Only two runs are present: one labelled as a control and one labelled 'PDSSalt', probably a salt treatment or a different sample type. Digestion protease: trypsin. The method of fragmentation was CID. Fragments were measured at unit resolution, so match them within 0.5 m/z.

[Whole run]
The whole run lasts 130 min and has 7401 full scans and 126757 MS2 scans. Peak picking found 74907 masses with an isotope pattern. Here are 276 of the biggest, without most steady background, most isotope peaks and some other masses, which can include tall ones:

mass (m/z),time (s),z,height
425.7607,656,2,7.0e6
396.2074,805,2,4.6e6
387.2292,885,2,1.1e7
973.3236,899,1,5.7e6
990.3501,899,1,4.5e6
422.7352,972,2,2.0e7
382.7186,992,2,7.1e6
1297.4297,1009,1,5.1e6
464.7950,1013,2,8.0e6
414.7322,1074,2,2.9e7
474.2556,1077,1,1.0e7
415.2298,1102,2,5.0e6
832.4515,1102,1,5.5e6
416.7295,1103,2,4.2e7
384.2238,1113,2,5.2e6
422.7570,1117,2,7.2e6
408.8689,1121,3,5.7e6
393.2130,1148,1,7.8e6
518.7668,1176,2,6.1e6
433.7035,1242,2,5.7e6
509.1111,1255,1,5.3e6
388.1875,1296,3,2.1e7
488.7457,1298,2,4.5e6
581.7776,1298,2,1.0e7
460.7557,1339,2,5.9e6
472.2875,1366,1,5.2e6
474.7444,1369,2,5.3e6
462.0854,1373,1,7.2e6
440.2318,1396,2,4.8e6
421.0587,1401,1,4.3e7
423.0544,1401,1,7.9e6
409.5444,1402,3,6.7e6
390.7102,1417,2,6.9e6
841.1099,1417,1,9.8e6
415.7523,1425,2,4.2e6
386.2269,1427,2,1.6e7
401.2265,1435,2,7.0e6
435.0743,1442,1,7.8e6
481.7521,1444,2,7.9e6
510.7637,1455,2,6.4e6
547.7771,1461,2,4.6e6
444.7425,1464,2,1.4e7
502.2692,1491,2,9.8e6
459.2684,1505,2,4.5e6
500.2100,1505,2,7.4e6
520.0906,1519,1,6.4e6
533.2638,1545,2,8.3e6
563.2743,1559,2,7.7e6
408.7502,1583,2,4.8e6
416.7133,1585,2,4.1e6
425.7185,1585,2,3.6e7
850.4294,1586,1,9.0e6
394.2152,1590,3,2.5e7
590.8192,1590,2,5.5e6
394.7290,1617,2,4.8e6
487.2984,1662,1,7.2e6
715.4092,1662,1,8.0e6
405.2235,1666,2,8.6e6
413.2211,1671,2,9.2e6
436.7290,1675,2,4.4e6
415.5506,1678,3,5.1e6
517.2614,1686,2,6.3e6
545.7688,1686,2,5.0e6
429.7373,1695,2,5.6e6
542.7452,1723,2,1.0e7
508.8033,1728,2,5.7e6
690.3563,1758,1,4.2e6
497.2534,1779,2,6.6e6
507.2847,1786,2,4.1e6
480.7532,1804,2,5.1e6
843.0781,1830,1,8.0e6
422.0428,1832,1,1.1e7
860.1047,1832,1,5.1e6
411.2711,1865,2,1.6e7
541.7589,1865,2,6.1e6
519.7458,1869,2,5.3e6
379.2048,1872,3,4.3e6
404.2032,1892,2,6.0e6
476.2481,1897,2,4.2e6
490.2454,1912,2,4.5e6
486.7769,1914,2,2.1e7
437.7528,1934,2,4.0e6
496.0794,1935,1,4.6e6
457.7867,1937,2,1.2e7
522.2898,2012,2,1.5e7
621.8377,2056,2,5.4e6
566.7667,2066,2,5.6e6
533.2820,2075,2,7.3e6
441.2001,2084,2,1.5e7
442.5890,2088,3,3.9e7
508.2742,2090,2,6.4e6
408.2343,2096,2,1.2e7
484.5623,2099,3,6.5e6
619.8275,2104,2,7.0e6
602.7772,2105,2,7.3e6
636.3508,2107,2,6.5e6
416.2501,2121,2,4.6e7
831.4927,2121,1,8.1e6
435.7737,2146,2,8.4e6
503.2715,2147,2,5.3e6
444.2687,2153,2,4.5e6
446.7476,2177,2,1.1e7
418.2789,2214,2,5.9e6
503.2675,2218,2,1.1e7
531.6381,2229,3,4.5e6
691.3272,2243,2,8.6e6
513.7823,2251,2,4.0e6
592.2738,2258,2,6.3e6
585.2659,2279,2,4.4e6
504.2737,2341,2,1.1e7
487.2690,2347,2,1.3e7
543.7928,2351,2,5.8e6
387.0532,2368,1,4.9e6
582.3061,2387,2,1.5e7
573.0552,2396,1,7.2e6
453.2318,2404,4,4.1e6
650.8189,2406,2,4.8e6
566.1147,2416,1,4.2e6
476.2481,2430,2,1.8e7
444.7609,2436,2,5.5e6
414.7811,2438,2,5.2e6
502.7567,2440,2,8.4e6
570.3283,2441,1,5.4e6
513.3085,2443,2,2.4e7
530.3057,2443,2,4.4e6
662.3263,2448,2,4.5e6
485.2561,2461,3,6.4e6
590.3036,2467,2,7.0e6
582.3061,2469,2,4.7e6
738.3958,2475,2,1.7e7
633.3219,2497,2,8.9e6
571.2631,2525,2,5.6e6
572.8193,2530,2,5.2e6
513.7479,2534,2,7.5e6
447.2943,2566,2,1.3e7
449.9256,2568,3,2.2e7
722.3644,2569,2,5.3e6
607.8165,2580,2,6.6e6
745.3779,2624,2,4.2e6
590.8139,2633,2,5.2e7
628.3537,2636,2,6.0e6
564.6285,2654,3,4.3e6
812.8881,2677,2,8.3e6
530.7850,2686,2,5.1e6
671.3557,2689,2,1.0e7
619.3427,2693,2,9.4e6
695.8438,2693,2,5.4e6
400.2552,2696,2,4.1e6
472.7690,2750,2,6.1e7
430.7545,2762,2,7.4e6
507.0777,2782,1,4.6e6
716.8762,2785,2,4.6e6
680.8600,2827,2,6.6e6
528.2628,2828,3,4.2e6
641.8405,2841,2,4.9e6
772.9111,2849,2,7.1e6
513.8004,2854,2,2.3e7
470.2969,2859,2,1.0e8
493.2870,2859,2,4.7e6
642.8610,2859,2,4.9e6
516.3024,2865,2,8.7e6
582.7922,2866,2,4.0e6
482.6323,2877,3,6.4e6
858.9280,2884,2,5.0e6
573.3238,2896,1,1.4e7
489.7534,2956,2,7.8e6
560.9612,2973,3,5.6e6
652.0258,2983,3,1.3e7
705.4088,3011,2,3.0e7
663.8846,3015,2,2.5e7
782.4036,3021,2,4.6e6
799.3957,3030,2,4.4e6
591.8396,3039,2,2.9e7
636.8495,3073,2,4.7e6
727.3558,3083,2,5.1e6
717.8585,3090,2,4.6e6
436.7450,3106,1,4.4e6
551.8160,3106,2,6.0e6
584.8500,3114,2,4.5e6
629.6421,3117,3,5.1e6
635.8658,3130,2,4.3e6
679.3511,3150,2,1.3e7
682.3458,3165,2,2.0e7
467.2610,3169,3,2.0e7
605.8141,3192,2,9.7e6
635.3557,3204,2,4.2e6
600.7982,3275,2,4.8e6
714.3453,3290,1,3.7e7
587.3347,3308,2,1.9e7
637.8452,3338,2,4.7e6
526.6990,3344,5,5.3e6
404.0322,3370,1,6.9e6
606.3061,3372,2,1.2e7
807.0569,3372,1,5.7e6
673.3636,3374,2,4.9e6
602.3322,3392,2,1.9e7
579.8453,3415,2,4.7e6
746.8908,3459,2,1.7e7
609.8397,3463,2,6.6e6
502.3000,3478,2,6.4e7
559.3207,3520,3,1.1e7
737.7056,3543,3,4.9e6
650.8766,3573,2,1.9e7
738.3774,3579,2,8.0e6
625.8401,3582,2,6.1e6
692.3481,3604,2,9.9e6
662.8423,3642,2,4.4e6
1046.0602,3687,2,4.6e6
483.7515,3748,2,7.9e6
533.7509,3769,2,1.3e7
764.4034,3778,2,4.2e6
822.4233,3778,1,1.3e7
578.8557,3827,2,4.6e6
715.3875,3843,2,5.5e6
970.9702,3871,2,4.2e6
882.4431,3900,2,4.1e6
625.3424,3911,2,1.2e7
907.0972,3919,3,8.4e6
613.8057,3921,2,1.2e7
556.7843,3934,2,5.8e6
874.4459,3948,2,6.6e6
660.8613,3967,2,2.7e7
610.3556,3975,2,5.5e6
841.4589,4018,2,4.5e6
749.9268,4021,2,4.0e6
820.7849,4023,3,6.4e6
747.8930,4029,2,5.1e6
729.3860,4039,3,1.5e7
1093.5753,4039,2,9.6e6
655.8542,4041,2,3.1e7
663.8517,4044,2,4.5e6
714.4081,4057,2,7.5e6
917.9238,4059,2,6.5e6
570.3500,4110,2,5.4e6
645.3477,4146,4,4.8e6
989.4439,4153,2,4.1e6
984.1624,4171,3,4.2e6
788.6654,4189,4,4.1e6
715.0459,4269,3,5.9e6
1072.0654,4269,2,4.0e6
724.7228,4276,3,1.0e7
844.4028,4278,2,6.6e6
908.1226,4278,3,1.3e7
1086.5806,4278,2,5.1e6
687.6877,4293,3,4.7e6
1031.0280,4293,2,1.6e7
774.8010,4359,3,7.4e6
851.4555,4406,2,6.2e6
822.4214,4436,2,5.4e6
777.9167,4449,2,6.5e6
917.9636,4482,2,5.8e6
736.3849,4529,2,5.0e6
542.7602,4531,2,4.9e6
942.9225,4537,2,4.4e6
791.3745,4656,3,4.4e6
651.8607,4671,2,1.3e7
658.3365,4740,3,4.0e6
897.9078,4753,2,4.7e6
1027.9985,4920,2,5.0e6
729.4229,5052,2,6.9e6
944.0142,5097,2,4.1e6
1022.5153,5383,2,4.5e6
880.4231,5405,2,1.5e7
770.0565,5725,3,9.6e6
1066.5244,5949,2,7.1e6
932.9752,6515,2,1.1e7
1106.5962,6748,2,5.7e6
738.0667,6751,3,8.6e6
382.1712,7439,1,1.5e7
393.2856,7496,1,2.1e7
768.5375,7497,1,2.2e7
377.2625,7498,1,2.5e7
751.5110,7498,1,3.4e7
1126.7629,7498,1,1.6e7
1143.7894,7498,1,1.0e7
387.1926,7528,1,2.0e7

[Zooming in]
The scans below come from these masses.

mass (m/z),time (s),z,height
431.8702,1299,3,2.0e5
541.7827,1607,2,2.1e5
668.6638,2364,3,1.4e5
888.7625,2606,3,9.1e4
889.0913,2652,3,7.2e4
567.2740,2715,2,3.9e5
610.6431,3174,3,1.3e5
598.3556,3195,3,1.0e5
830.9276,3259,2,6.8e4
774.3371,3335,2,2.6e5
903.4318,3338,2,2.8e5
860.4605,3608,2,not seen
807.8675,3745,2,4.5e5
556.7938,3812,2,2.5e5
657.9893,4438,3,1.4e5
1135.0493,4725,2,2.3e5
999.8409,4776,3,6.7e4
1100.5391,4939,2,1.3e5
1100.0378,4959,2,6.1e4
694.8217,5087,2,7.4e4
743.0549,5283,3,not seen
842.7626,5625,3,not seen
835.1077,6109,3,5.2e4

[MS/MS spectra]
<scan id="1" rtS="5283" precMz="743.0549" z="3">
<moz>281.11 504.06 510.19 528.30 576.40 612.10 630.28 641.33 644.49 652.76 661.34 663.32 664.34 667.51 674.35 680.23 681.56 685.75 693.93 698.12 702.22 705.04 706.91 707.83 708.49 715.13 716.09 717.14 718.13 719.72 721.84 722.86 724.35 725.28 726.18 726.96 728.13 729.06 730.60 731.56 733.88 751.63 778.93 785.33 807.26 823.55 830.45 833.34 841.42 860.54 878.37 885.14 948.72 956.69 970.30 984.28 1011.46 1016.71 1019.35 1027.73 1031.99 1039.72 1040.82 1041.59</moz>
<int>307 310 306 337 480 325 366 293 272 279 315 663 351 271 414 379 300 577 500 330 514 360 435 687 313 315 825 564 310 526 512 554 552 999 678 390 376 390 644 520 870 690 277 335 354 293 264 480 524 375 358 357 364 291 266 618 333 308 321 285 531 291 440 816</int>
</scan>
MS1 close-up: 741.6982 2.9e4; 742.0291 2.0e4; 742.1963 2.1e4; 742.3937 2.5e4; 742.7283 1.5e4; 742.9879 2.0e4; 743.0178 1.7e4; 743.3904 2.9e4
Labelled peaks:
| m/z | ion |
|---|---|
| 576.40 | y5 |
| 663.32 | y6 +S |
| 833.34 | y8 +GL |
| 785.33 | y15(2+) |
| 841.42 | y16(2+) +L |
| 612.10 | b11(2+) |
| 698.12 | b13(2+) +GD |
| 641.33 | y12(2+) or b6-H2O |
| 984.28 | y19(2+) or b19(2+) |
| 664.34 | y6 13C |
Assignment: EMVSVLLSSLYGDGLSSTQIK
Estimated confidence: high, 90%

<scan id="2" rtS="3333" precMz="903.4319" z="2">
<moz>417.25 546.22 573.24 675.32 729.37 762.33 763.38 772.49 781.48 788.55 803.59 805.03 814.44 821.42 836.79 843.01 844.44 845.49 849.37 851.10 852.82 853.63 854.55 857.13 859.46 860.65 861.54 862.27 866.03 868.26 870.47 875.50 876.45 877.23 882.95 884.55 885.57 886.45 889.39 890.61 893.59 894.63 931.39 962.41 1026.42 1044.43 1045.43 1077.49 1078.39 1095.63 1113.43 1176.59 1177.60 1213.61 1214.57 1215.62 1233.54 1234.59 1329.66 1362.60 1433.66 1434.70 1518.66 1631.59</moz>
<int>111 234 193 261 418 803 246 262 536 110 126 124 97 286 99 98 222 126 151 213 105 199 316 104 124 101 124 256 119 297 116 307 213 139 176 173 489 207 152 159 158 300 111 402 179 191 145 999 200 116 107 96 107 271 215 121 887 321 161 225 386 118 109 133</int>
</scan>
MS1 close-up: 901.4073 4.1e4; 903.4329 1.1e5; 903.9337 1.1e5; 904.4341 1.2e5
Labelled peaks:
| m/z | ion |
|---|---|
| 417.25 | y3 +ELR |
| 546.22 | y4 +E |
| 675.32 | y5 +E |
| 762.33 | y6 +S |
| 875.50 | y7 +L |
| 962.41 | y8 +S |
| 1077.49 | y9 +D |
| 1176.59 | y10 +V |
| 1233.54 | y11 +G |
| 1362.60 | y12 +E |
| 1433.66 | y13 +A |
| 781.48 | y14(2+) +Q |
| 573.24 | b5 |
| 729.37 | b7 +GV |
| 844.44 | b8 +D |
| 931.39 | b9 +S |
| 1044.43 | b10 +L |
| 1518.66 | b14 |
| 1631.59 | b15 +L |
| 1026.42 | b10-H2O |
| 1113.43 | b11-H2O |
| 894.63 | prec-H2O(2+) |
| 763.38 | y6 13C |
| 845.49 | b8 13C |
| 876.45 | y7 13C |
| 1045.43 | b10 13C |
| 1078.39 | y9 13C |
| 1234.59 | y11 13C |
| 1434.70 | y13 13C |
Assignment: MIQAEGVDSLSEEELR
Estimated confidence: very high, 99%

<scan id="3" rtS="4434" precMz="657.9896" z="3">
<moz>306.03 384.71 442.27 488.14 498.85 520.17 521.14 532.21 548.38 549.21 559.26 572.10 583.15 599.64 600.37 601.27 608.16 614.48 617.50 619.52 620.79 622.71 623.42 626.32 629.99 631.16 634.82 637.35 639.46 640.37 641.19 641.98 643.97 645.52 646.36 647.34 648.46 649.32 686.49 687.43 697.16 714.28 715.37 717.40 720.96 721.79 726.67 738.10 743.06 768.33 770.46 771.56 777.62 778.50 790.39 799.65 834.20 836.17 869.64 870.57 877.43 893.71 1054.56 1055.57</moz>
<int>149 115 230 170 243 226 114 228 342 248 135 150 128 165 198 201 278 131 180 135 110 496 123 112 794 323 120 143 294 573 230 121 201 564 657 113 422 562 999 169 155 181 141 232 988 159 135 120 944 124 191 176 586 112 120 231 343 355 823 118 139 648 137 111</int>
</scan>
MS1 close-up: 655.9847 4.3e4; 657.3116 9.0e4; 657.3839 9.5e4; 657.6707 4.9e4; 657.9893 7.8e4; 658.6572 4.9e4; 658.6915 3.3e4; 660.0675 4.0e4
Labelled peaks:
| m/z | ion |
|---|---|
| 768.33 | y8 |
| 442.27 | y9(2+) +D |
| 498.85 | y10(2+) +I |
| 548.38 | y11(2+) +V |
| 629.99 | y12(2+) +Y |
| 686.49 | y13(2+) +L |
| 743.06 | y14(2+) +L |
| 836.17 | y15(2+) +W |
| 893.71 | y16(2+) +D |
| 488.14 | b4 |
| 601.27 | b5 +L |
| 714.28 | b6 +L |
| 877.43 | b7 +Y |
| 646.36 | b11(2+) |
| 583.15 | b5-H2O |
Assignment: ADDWLLYVIDSPSAHGGR
Estimated confidence: very high, 99%

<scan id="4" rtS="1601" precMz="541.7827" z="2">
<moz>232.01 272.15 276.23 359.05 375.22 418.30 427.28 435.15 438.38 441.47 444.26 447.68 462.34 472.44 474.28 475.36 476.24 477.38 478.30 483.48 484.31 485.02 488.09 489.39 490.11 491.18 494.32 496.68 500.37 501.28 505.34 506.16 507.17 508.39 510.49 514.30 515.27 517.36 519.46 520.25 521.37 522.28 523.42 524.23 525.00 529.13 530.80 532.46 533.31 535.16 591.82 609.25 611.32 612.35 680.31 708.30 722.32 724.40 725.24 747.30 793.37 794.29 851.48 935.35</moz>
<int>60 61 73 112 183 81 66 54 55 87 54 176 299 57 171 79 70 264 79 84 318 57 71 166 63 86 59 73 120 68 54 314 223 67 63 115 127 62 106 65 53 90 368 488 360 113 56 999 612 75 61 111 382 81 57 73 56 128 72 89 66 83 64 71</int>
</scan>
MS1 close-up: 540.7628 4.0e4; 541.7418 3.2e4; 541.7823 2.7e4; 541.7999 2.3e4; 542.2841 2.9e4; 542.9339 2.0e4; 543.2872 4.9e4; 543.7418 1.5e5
Labelled peaks:
| m/z | ion |
|---|---|
| 276.23 | y2 +TR |
| 375.22 | y3 +V |
| 474.28 | y4 +V |
| 611.32 | y5 +H |
| 724.40 | y6 +L |
| 427.28 | y7(2+) +E |
| 484.31 | y8(2+) +N |
| 359.05 | b3 +DNE |
| 609.25 | b5 +LH |
| 708.30 | b6 +V |
| 680.31 | a6 |
| 532.46 | prec-H2O(2+) |
| 612.35 | y5 13C |
| 725.24 | y6 13C |
Assignment: DNELHVVTR
Estimated confidence: very high, 99%

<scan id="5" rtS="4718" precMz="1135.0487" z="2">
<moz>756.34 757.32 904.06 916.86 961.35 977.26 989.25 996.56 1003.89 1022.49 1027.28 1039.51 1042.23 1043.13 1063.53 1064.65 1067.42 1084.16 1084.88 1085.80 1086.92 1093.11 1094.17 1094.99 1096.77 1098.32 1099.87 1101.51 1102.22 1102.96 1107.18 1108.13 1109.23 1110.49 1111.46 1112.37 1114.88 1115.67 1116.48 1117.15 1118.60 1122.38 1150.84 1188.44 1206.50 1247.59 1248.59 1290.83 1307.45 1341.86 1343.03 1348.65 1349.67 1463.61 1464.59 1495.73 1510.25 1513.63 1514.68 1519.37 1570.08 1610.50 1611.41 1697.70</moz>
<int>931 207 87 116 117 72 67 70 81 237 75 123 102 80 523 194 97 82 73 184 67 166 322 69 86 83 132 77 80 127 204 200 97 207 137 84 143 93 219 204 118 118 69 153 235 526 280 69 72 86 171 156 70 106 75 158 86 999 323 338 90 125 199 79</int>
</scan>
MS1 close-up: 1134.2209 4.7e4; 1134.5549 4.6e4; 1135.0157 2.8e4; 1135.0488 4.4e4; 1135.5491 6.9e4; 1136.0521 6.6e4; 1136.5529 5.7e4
Labelled peaks:
| m/z | ion |
|---|---|
| 756.34 | y6 |
| 1063.53 | y9 +PPI |
| 1247.59 | y11 +PS |
| 1348.65 | y12 +T |
| 1463.61 | y13 +D |
| 1027.28 | y18(2+) |
| 1022.49 | b9 |
| 1206.50 | b11 +PS |
| 1513.63 | b14 +PPI |
| 1101.51 | b10-H2O |
| 1188.44 | b11-H2O |
| 1495.73 | b14-H2O |
| 757.32 | y6 13C |
| 1064.65 | y9 13C |
| 1248.59 | y11 13C |
| 1349.67 | y12 13C |
| 1464.59 | y13 13C |
| 1514.68 | b14 13C |
Assignment: SEILESFDTPSPPIPSFDYK
Estimated confidence: high, 90%

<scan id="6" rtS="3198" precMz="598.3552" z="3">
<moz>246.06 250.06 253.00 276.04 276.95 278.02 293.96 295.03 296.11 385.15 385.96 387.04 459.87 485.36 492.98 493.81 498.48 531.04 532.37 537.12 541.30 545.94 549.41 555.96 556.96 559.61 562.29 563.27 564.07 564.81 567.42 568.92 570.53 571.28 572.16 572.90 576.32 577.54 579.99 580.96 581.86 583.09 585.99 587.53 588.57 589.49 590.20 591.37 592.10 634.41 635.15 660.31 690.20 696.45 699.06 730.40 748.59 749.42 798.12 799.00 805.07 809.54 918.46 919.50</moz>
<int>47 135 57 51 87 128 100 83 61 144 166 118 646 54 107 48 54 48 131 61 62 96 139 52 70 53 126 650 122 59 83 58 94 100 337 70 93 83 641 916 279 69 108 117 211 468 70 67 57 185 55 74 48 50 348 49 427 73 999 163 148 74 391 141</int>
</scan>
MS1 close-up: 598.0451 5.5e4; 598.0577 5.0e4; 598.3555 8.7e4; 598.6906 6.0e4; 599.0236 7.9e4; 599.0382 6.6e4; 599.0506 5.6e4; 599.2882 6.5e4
Labelled peaks:
| m/z | ion |
|---|---|
| 563.27 | y5 |
| 660.31 | y6 +P |
| 492.98 | y9(2+) +PVK |
| 549.41 | y10(2+) +L |
| 634.41 | y12(2+) +GI |
| 699.06 | y13(2+) +E |
| 748.59 | y14(2+) +V |
| 798.12 | y15(2+) +V |
| 696.45 | b7 |
| 809.54 | b8 +L |
| 567.42 | b11(2+) +PVK |
Assignment: VVVVEGILPVKPEATSR
Estimated confidence: very high, 99%

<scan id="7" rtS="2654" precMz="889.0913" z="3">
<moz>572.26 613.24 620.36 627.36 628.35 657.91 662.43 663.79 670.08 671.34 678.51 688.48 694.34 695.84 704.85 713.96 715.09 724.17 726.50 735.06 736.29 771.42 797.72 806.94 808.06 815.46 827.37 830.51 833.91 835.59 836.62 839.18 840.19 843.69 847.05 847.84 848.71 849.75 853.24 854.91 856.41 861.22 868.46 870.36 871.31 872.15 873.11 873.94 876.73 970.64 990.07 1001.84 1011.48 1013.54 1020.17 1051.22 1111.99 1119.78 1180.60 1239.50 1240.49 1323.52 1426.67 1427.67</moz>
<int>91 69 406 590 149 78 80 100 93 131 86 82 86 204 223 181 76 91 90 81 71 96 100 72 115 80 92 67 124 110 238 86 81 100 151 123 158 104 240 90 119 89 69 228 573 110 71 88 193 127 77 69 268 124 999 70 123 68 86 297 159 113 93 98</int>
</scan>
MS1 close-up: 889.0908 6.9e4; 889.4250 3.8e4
Labelled peaks:
| m/z | ion |
|---|---|
| 627.36 | y6 |
| 726.50 | y7 +V |
| 1013.54 | y10 +N(+0.98)GD |
| 1239.50 | y12 +PE |
| 620.36 | y12(2+) |
| 663.79 | y13(2+) +S |
| 815.46 | y16(2+) +SES |
| 836.62 | y25(3+) |
| 694.34 | b7 |
| 1426.67 | b15 |
| 713.96 | b15(2+) |
| 827.37 | b17(2+) +PE |
| 970.64 | b20(2+) +N(+0.98)GD |
| 1020.17 | b21(2+) +V |
| 830.51 | b9-H2O |
| 1111.99 | b23(2+) or y22(2+) |
| 628.35 | y6 13C |
| 1240.49 | y12 13C |
| 1427.67 | b15 13C |
Assignment: SAITAHIPGSTSESSPEN(+0.98)GDVPSPQAK
Estimated confidence: high, 85%

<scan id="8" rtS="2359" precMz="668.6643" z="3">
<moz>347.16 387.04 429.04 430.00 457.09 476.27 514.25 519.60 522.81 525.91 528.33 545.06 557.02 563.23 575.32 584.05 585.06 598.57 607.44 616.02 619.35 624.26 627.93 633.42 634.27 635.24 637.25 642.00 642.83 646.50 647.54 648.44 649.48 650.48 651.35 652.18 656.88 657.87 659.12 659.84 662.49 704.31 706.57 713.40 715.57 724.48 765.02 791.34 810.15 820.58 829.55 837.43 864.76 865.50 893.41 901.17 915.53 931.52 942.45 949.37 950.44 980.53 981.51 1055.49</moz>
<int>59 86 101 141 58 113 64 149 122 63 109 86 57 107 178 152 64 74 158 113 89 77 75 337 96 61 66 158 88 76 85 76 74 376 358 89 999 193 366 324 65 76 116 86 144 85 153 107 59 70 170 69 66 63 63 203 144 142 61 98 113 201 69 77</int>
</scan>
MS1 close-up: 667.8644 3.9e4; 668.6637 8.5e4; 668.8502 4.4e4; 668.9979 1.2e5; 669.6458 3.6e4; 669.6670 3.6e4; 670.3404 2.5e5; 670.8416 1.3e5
Labelled peaks:
| m/z | ion |
|---|---|
| 347.16 | y3 +ATR |
| 476.27 | y4 +E |
| 575.32 | y5 +V |
| 704.31 | y6 +E |
| 791.34 | y7 +S |
| 949.37 | y9 +GT |
| 942.45 | b10 |
| 1055.49 | b11 +L |
| 528.33 | b11(2+) |
| 557.02 | b12(2+) +G |
| 607.44 | b13(2+) +T |
| 650.48 | b14(2+) +S |
| 715.57 | b15(2+) +E |
| 765.02 | b16(2+) +V |
| 829.55 | b17(2+) +E |
| 915.53 | b19(2+) +AT |
| 931.52 | y9-H2O |
| 642.00 | b14-H2O(2+) |
| 706.57 | b15-H2O(2+) |
Assignment: ANSYAVHGAALGTSEVEATR
Estimated confidence: very high, 99%

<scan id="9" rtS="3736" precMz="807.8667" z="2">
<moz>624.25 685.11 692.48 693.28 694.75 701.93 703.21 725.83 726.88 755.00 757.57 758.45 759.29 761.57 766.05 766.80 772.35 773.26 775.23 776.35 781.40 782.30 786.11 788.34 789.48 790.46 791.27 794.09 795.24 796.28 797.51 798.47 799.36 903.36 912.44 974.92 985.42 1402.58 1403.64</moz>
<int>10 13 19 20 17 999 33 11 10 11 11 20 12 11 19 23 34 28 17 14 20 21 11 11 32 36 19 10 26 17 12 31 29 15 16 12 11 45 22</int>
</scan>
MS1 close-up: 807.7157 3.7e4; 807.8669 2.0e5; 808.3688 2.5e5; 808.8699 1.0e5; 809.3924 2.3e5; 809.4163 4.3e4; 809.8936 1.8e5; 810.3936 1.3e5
Labelled peaks:
| m/z | ion |
|---|---|
| 1402.58 | y12 |
| 701.93 | y12(2+) |
| 703.21 | b6 |
| 1403.64 | y12 13C |
Assignment: VIPDFMC(+57.02)QGGDFTK
Estimated confidence: high, 90%

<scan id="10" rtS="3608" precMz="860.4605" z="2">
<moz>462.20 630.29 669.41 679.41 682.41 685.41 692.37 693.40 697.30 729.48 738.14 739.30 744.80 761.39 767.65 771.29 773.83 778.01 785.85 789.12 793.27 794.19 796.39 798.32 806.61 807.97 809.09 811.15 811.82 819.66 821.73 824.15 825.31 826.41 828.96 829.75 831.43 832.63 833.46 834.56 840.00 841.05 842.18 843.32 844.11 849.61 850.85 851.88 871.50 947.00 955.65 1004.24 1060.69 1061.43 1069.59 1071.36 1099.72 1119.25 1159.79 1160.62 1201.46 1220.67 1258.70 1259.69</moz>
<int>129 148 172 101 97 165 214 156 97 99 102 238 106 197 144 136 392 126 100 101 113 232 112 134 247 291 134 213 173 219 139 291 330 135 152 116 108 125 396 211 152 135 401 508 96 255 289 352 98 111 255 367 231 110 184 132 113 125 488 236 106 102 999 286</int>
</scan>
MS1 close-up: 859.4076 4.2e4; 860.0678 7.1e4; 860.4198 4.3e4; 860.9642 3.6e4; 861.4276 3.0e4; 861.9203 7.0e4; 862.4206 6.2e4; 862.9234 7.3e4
Labelled peaks: no assignments
Assignment: none found

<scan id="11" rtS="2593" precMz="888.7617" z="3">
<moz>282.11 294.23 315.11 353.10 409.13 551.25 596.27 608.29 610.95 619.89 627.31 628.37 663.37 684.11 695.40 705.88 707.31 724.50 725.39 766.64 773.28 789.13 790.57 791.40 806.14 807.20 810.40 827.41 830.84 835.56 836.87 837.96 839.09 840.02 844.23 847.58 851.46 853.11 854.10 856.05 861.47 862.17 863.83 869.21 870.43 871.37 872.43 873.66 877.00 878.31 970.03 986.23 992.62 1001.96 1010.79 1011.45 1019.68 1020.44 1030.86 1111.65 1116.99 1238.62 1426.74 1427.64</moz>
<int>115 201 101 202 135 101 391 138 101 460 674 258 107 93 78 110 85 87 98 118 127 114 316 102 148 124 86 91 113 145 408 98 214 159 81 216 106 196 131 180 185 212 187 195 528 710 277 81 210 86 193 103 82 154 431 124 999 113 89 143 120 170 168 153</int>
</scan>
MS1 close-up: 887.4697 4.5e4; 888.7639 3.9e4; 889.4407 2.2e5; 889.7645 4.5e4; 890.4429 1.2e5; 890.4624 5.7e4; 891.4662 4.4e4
Compared with scan 7, this peptide measures about 0.99 Da lighter. Shared peaks include scan 7's b15, b21(2+), y6, y12(2+) and y13(2+).
Labelled peaks:
| m/z | ion |
|---|---|
| 627.31 | y6 |
| 1238.62 | y12 |
| 619.89 | y12(2+) |
| 663.37 | y13(2+) +S |
| 707.31 | y14(2+) +S |
| 986.23 | y20(2+) |
| 1426.74 | b15 |
| 970.03 | b20(2+) |
| 1019.68 | b21(2+) +V |
| 628.37 | y6 13C |
| 1427.64 | b15 13C |
Assignment: SAITAHIPGSTSESSPENGDVPSPQAK
Estimated confidence: high, 90%

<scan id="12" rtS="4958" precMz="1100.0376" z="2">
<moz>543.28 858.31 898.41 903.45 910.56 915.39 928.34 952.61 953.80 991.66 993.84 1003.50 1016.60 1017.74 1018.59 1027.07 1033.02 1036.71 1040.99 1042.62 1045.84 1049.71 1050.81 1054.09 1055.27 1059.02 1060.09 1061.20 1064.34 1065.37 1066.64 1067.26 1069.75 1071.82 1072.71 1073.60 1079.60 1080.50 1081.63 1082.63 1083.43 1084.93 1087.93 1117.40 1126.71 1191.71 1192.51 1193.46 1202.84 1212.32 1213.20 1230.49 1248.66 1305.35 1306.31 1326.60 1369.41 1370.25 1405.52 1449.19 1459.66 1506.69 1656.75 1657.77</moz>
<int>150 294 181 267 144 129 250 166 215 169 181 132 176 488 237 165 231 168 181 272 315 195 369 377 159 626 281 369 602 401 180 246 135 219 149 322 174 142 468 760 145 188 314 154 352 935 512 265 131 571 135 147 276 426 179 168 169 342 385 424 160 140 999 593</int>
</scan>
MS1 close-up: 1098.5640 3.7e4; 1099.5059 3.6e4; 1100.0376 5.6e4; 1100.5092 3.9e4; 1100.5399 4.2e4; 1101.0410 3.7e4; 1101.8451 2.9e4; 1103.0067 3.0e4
Labelled peaks:
| m/z | ion |
|---|---|
| 903.45 | y7 |
| 1117.40 | y9 +DV |
| 1230.49 | y10 +I |
| 1656.75 | y14 |
| 1049.71 | y18(2+) |
| 543.28 | b5 |
| 1082.63 | b10 |
| 1459.66 | b13 +DVY |
| 1326.60 | y11-NH3 |
| 952.61 | b9-NH3 |
| 1657.77 | y14 13C |
Assignment: TAQLEPTDLIDVYYESVDK
Estimated confidence: moderate, 70%

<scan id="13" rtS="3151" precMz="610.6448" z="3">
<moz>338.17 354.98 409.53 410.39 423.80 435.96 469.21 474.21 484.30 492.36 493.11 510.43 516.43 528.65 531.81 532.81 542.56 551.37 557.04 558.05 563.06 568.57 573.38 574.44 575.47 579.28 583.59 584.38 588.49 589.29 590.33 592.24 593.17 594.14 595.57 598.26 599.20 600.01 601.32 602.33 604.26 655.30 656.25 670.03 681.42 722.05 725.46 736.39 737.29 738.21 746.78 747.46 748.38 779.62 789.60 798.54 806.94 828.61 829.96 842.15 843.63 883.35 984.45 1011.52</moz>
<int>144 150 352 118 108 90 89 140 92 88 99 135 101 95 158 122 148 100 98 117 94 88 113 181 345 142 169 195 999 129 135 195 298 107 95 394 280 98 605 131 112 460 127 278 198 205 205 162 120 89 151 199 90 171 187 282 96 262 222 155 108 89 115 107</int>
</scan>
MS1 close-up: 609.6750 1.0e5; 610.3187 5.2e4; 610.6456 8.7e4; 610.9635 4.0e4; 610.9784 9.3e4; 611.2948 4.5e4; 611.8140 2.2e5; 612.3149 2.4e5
Labelled peaks:
| m/z | ion |
|---|---|
| 469.21 | y3 +MYR |
| 598.26 | y4 +E |
| 655.30 | y5 +G |
| 883.35 | y7 +DL |
| 984.45 | y8 +T |
| 542.56 | y9(2+) +V |
| 409.53 | b4 |
| 551.37 | b6 +AA |
| 423.80 | b9(2+) +PVV |
| 474.21 | b10(2+) +T |
| 531.81 | b11(2+) +D |
| 588.49 | b12(2+) +L |
| 681.42 | b14(2+) +GE |
| 828.61 | b16(2+) +MY |
| 338.17 | y2 or b3 |
| 746.78 | y14(2+) or b15(2+) |
| 410.39 | b4 13C |
| 656.25 | y5 13C |
Assignment: VHTAAAPVVTDLGEMYR
Estimated confidence: very high, 99%

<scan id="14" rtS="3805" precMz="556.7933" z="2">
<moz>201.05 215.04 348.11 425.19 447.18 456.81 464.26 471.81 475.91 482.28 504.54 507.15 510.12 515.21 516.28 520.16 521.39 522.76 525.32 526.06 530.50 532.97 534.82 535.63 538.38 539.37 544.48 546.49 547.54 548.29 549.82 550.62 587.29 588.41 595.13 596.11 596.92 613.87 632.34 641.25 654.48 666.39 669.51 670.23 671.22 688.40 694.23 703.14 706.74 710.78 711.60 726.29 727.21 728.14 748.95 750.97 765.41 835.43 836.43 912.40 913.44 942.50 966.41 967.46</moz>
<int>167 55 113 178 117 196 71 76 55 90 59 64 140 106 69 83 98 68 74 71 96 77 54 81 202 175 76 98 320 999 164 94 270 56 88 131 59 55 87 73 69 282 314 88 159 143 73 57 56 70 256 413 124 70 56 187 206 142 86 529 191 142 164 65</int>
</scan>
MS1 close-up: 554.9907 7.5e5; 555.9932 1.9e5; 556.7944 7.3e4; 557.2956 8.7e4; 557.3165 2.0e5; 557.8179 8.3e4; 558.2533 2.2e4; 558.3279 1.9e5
Labelled peaks:
| m/z | ion |
|---|---|
| 425.19 | y3 +FMK |
| 538.38 | y4 +I |
| 666.39 | y5 +Q |
| 765.41 | y6 +V |
| 912.40 | y7 +F |
| 456.81 | y7(2+) |
| 521.39 | y8(2+) +E |
| 201.05 | b2 +AE |
| 348.11 | b3 +F |
| 447.18 | b4 +V |
| 688.40 | b6 +QI |
| 835.43 | b7 +F |
| 966.41 | b8 +M |
| 671.22 | b6-NH3 |
| 547.54 | prec-H2O(2+) |
| 836.43 | b7 13C |
| 913.44 | y7 13C |
| 967.46 | b8 13C |
Assignment: AEFVQIFMK
Estimated confidence: very high, 99%

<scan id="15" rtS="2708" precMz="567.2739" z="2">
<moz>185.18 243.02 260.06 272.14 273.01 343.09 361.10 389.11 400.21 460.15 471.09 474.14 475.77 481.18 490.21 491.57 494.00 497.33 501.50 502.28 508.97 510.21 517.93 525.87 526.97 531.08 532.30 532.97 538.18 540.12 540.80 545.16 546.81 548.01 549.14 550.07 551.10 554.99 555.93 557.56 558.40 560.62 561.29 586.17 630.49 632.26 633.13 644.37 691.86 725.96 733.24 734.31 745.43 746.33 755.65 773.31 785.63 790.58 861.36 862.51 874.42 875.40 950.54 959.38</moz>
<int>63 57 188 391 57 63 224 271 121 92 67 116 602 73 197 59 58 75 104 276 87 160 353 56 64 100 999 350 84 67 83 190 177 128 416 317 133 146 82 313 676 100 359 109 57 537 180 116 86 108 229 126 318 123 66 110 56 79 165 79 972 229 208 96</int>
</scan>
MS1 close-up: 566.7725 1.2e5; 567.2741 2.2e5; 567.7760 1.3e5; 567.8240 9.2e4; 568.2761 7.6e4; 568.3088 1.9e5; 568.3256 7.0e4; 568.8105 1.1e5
Labelled peaks:
| m/z | ion |
|---|---|
| 490.21 | y3 +EWR |
| 561.29 | y4 +A |
| 632.26 | y5 +A |
| 745.43 | y6 +L |
| 874.42 | y7 +E |
| 517.93 | y8(2+) +C(+57.02) |
| 260.06 | b2 +VC(+57.02) |
| 389.11 | b3 +E |
| 502.28 | b4 +L |
| 644.37 | b6 +AA |
| 773.31 | b7 +E |
| 959.38 | b8 +W |
| 343.09 | y2-H2O |
| 243.02 | b2-NH3 |
| 361.10 | a3 or y2 |
| 558.40 | prec-H2O(2+) |
| 633.13 | y5 13C |
| 746.33 | y6 13C |
| 875.40 | y7 13C |
Assignment: VC(+57.02)ELAAEWR
Estimated confidence: very high, 99%

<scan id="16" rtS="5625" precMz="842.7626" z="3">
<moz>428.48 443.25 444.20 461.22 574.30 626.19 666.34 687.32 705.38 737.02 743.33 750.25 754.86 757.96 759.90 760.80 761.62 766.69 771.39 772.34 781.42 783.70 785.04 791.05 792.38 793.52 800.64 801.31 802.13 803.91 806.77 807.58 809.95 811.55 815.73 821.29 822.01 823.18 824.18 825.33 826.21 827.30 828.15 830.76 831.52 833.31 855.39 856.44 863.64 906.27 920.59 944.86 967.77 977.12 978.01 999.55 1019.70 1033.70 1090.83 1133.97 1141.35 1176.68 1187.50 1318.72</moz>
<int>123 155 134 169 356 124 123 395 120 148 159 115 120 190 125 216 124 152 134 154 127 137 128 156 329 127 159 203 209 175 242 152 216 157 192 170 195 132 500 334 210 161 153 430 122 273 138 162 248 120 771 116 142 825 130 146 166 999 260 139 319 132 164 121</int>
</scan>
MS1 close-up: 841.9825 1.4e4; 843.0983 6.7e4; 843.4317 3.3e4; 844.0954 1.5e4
Labelled peaks:
| m/z | ion |
|---|---|
| 461.22 | y4 |
| 574.30 | y5 +I |
| 687.32 | y6 +L |
| 800.64 | y7 +I |
| 1187.50 | y11 |
| 1318.72 | y12 +M |
| 806.77 | b16(2+) |
| 920.59 | b18(2+) +NI |
| 977.12 | b19(2+) +L |
| 1033.70 | b20(2+) +I |
| 1090.83 | b21(2+) +N |
| 1141.35 | b22(2+) +T |
| 1176.68 | b23(2+) +A |
| 443.25 | y4-H2O |
| 771.39 | b15(2+) or y15-H2O(2+) |
Assignment: IDSHLAC(+57.02)AVAGIMSDANILINTAR
Estimated confidence: very high, 99%

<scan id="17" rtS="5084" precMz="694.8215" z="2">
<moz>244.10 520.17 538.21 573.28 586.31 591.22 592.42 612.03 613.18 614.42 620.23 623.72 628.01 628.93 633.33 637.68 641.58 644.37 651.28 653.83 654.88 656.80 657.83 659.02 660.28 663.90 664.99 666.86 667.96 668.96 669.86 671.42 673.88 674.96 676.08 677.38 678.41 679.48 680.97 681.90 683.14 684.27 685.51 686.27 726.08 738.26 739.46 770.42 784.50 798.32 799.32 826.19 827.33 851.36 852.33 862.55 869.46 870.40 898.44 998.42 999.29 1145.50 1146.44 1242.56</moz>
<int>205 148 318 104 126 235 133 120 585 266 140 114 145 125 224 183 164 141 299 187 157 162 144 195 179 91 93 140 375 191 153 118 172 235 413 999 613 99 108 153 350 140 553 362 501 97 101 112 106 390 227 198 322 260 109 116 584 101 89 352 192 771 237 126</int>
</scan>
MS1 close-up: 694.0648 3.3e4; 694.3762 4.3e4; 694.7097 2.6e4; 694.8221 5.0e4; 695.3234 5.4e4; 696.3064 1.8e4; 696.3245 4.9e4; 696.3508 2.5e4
Labelled peaks:
| m/z | ion |
|---|---|
| 538.21 | y4 |
| 651.28 | y5 +L |
| 798.32 | y6 +F |
| 869.46 | y7 +A |
| 998.42 | y8 +E |
| 1145.50 | y9 +F |
| 244.10 | b2 +DQ |
| 520.17 | b4 +FE |
| 591.22 | b5 +A |
| 738.26 | b6 +F |
| 851.36 | b7 +L |
| 1242.56 | b10 +DEF |
| 633.33 | y5-H2O |
| 573.28 | y9(2+) or b5-H2O |
| 685.51 | prec-H2O(2+) |
| 799.32 | y6 13C |
| 870.40 | y7 13C |
| 999.29 | y8 13C |
| 1146.44 | y9 13C |
Assignment: DQFEAFLDEFK
Estimated confidence: very high, 99%

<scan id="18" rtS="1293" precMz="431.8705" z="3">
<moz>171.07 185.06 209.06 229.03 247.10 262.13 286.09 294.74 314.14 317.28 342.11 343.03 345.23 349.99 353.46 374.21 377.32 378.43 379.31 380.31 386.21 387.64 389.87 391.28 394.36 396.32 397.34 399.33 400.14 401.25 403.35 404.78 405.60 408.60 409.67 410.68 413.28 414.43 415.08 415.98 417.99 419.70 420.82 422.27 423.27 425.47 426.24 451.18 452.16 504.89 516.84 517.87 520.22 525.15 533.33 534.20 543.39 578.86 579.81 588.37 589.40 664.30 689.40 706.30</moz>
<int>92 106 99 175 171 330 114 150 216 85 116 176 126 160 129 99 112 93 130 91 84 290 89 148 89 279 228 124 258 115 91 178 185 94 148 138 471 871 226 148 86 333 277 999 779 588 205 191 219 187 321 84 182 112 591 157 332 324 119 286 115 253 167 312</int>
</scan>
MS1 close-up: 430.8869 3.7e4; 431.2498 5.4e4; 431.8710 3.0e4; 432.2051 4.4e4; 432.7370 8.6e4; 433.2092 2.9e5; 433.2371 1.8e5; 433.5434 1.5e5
Labelled peaks:
| m/z | ion |
|---|---|
| 262.13 | y2 +SR |
| 391.28 | y3 +E |
| 520.22 | y4 +E |
| 706.30 | y5 +W |
| 422.27 | y6(2+) +H |
| 543.39 | y8(2+) +LE |
| 578.86 | y9(2+) +A |
| 209.06 | b2 +HA |
| 451.18 | b4 +LE |
| 588.37 | b5 +H |
| 294.74 | b5(2+) |
| 387.64 | b6(2+) +W |
| 452.16 | b7(2+) +E |
| 516.84 | b8(2+) +E |
| 589.40 | b5 13C |
Assignment: HALEHWEESR
Estimated confidence: high, 95%

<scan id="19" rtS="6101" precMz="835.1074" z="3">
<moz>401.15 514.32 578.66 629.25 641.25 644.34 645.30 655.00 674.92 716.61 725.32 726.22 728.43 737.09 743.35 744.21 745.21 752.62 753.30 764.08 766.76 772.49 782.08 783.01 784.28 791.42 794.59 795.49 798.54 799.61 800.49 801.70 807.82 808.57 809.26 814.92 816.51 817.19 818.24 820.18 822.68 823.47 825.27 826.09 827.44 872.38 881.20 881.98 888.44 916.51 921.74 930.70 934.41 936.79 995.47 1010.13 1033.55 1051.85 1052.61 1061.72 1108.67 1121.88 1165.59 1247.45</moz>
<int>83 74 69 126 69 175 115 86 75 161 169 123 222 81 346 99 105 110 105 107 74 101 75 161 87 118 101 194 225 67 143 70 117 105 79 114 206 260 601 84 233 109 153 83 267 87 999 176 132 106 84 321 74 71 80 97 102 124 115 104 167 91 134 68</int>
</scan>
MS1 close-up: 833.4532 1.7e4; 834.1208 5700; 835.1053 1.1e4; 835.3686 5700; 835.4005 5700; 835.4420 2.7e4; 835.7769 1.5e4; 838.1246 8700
Labelled peaks:
| m/z | ion |
|---|---|
| 401.15 | y3 +LLR |
| 514.32 | y4 +L |
| 629.25 | y5 +D |
| 728.43 | y6 +V |
| 827.44 | y7 +V |
| 881.20 | y15(2+) |
| 930.70 | y16(2+) +V |
| 743.35 | b7 |
| 888.44 | b16(2+) |
| 995.47 | b18(2+) +VD |
| 1108.67 | b20(2+) +LL |
| 1165.59 | b21(2+) +L |
| 725.32 | b13(2+) or b7-H2O |
| 744.21 | b7 13C |
Assignment: MLQTGIVPDDESYNLVVDLLLR
Estimated confidence: high, 90%

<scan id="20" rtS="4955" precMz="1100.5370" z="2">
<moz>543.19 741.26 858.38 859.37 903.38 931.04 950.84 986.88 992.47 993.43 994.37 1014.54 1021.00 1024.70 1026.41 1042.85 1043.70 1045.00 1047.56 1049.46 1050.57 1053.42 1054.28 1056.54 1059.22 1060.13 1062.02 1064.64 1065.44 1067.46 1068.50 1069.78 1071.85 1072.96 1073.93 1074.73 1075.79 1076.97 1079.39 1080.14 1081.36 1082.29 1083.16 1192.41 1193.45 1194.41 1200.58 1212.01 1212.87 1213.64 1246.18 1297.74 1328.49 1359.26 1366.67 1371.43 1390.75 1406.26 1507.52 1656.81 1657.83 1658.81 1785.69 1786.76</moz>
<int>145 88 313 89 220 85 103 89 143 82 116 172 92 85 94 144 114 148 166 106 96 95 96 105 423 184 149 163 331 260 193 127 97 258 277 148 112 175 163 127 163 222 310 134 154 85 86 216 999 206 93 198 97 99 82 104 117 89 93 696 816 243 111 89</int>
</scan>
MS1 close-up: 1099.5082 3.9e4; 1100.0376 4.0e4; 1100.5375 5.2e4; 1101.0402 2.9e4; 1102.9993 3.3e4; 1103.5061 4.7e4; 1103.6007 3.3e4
Labelled peaks:
| m/z | ion |
|---|---|
| 903.38 | y7 |
| 1656.81 | y14 |
| 1785.69 | y15 +E |
| 1049.46 | y18(2+) +AQL |
| 543.19 | b5 |
| 741.26 | b7 +PT |
| 1064.64 | b10-H2O |
| 1065.44 | b10-NH3 |
| 1657.83 | y14 13C |
| 1786.76 | y15 13C |
Assignment: TAQLEPTDLIDVYYESVDK at M+1
Estimated confidence: very low, 35%

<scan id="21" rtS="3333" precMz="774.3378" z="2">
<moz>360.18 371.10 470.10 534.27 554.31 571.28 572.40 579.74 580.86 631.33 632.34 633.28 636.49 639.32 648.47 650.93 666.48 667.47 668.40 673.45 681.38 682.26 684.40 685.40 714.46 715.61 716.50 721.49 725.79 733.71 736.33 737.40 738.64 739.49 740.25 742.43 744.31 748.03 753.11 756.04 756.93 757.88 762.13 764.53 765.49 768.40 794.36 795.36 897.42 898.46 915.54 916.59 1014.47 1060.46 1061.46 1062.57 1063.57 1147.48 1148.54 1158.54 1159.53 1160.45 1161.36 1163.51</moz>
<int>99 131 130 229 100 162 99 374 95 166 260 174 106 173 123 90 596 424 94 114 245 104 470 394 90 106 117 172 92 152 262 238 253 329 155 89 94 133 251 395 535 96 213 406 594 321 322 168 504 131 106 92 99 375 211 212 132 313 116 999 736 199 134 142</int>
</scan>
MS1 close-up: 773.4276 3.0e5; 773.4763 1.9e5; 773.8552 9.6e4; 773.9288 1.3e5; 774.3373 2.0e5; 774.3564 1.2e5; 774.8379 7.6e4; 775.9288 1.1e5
Labelled peaks:
| m/z | ion |
|---|---|
| 534.27 | y4 |
| 681.38 | y5 +F |
| 768.40 | y6 +S |
| 897.42 | y7 +E |
| 1060.46 | y8 +Y |
| 1147.48 | y9 +S |
| 1014.47 | b9 |
| 470.10 | b5-H2O |
| 765.49 | prec-H2O(2+) |
| 682.26 | y5 13C |
| 898.46 | y7 13C |
| 1061.46 | y8 13C |
| 1148.54 | y9 13C |
Assignment: VGDESYESFMVER
Estimated confidence: very high, 99%

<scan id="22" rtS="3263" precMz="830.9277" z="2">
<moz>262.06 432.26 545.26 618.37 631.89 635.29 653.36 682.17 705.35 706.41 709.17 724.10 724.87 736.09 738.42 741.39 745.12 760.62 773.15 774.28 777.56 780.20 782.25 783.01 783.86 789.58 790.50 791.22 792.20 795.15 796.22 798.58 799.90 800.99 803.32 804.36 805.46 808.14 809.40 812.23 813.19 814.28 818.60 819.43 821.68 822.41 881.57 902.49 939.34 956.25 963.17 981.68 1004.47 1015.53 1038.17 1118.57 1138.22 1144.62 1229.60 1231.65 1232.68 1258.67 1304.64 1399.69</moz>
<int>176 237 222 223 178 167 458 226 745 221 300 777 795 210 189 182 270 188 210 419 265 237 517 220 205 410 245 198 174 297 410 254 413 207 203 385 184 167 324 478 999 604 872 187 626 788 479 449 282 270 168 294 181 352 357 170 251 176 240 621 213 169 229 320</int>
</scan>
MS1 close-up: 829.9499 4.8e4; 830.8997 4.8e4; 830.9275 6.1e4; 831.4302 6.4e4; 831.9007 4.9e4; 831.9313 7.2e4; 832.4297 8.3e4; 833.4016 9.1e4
Labelled peaks:
| m/z | ion |
|---|---|
| 262.06 | y2 +SR |
| 432.26 | y4 +GI |
| 545.26 | y5 +L |
| 774.28 | y7 +DN |
| 902.49 | y8 +Q |
| 1015.53 | y9 +L |
| 1144.62 | y10 +E |
| 1231.65 | y11 +S |
| 745.12 | y14(2+) +ASV |
| 1229.60 | b12 |
| 1399.69 | b14 +GI |
| 741.39 | b8-H2O |
| 618.37 | a7 |
| 821.68 | prec-H2O(2+) |
| 1232.68 | y11 13C |
Assignment: TAASVSELQDNLGISR
Estimated confidence: very high, 99%

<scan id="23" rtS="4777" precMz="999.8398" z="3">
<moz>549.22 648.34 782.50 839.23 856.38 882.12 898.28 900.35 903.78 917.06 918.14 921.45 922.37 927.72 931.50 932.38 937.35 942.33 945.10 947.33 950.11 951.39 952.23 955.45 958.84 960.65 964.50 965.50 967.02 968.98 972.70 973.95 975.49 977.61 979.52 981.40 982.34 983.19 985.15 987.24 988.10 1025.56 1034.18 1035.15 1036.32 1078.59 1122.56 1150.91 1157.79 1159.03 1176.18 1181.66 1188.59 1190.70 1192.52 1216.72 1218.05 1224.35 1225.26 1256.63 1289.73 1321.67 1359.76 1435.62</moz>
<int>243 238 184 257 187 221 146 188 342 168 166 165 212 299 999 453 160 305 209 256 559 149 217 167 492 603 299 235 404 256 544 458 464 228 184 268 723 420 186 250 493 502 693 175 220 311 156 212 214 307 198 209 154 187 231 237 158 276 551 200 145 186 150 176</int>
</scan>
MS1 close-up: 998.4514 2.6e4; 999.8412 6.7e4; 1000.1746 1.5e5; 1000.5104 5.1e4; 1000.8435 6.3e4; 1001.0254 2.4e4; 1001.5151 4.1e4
Labelled peaks:
| m/z | ion |
|---|---|
| 549.22 | y5 |
| 648.34 | y6 +V |
| 931.50 | y9 +PSV |
| 1078.59 | y10 +F |
| 1192.52 | y11 +N |
| 975.49 | b9 |
| 1321.67 | b12 +SMQ |
| 782.50 | b14(2+) +EI |
| 903.78 | b16(2+) +NQ |
| 960.65 | b17(2+) +N |
| 1034.18 | b18(2+) +F |
| 1225.26 | b22(2+) |
| 1359.76 | b25-H2O(2+) |
| 839.23 | y15(2+) or b15(2+) |
| 932.38 | y9 13C |
Assignment: ILHASDPLQSMQEINQNFPSVVSSLSR
Estimated confidence: high, 90%

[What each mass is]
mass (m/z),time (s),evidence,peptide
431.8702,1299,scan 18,HALEHWEESR
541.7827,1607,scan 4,DNELHVVTR
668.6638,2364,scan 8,ANSYAVHGAALGTSEVEATR
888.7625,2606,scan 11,SAITAHIPGSTSESSPENGDVPSPQAK
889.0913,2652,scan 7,SAITAHIPGSTSESSPEN(+0.98)GDVPSPQAK
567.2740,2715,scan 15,VC(+57.02)ELAAEWR
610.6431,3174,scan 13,VHTAAAPVVTDLGEMYR
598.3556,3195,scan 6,VVVVEGILPVKPEATSR
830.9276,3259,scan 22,TAASVSELQDNLGISR
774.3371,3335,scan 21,VGDESYESFMVER
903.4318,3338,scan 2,MIQAEGVDSLSEEELR
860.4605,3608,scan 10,not assigned
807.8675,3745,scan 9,VIPDFMC(+57.02)QGGDFTK
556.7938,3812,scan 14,AEFVQIFMK
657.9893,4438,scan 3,ADDWLLYVIDSPSAHGGR
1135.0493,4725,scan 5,SEILESFDTPSPPIPSFDYK
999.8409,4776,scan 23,ILHASDPLQSMQEINQNFPSVVSSLSR
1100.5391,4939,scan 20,TAQLEPTDLIDVYYESVDK at M+1 (only a guess)
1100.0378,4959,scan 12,TAQLEPTDLIDVYYESVDK (uncertain)
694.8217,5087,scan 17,DQFEAFLDEFK
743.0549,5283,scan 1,EMVSVLLSSLYGDGLSSTQIK
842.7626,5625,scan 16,IDSHLAC(+57.02)AVAGIMSDANILINTAR
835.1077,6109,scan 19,MLQTGIVPDDESYNLVVDLLLR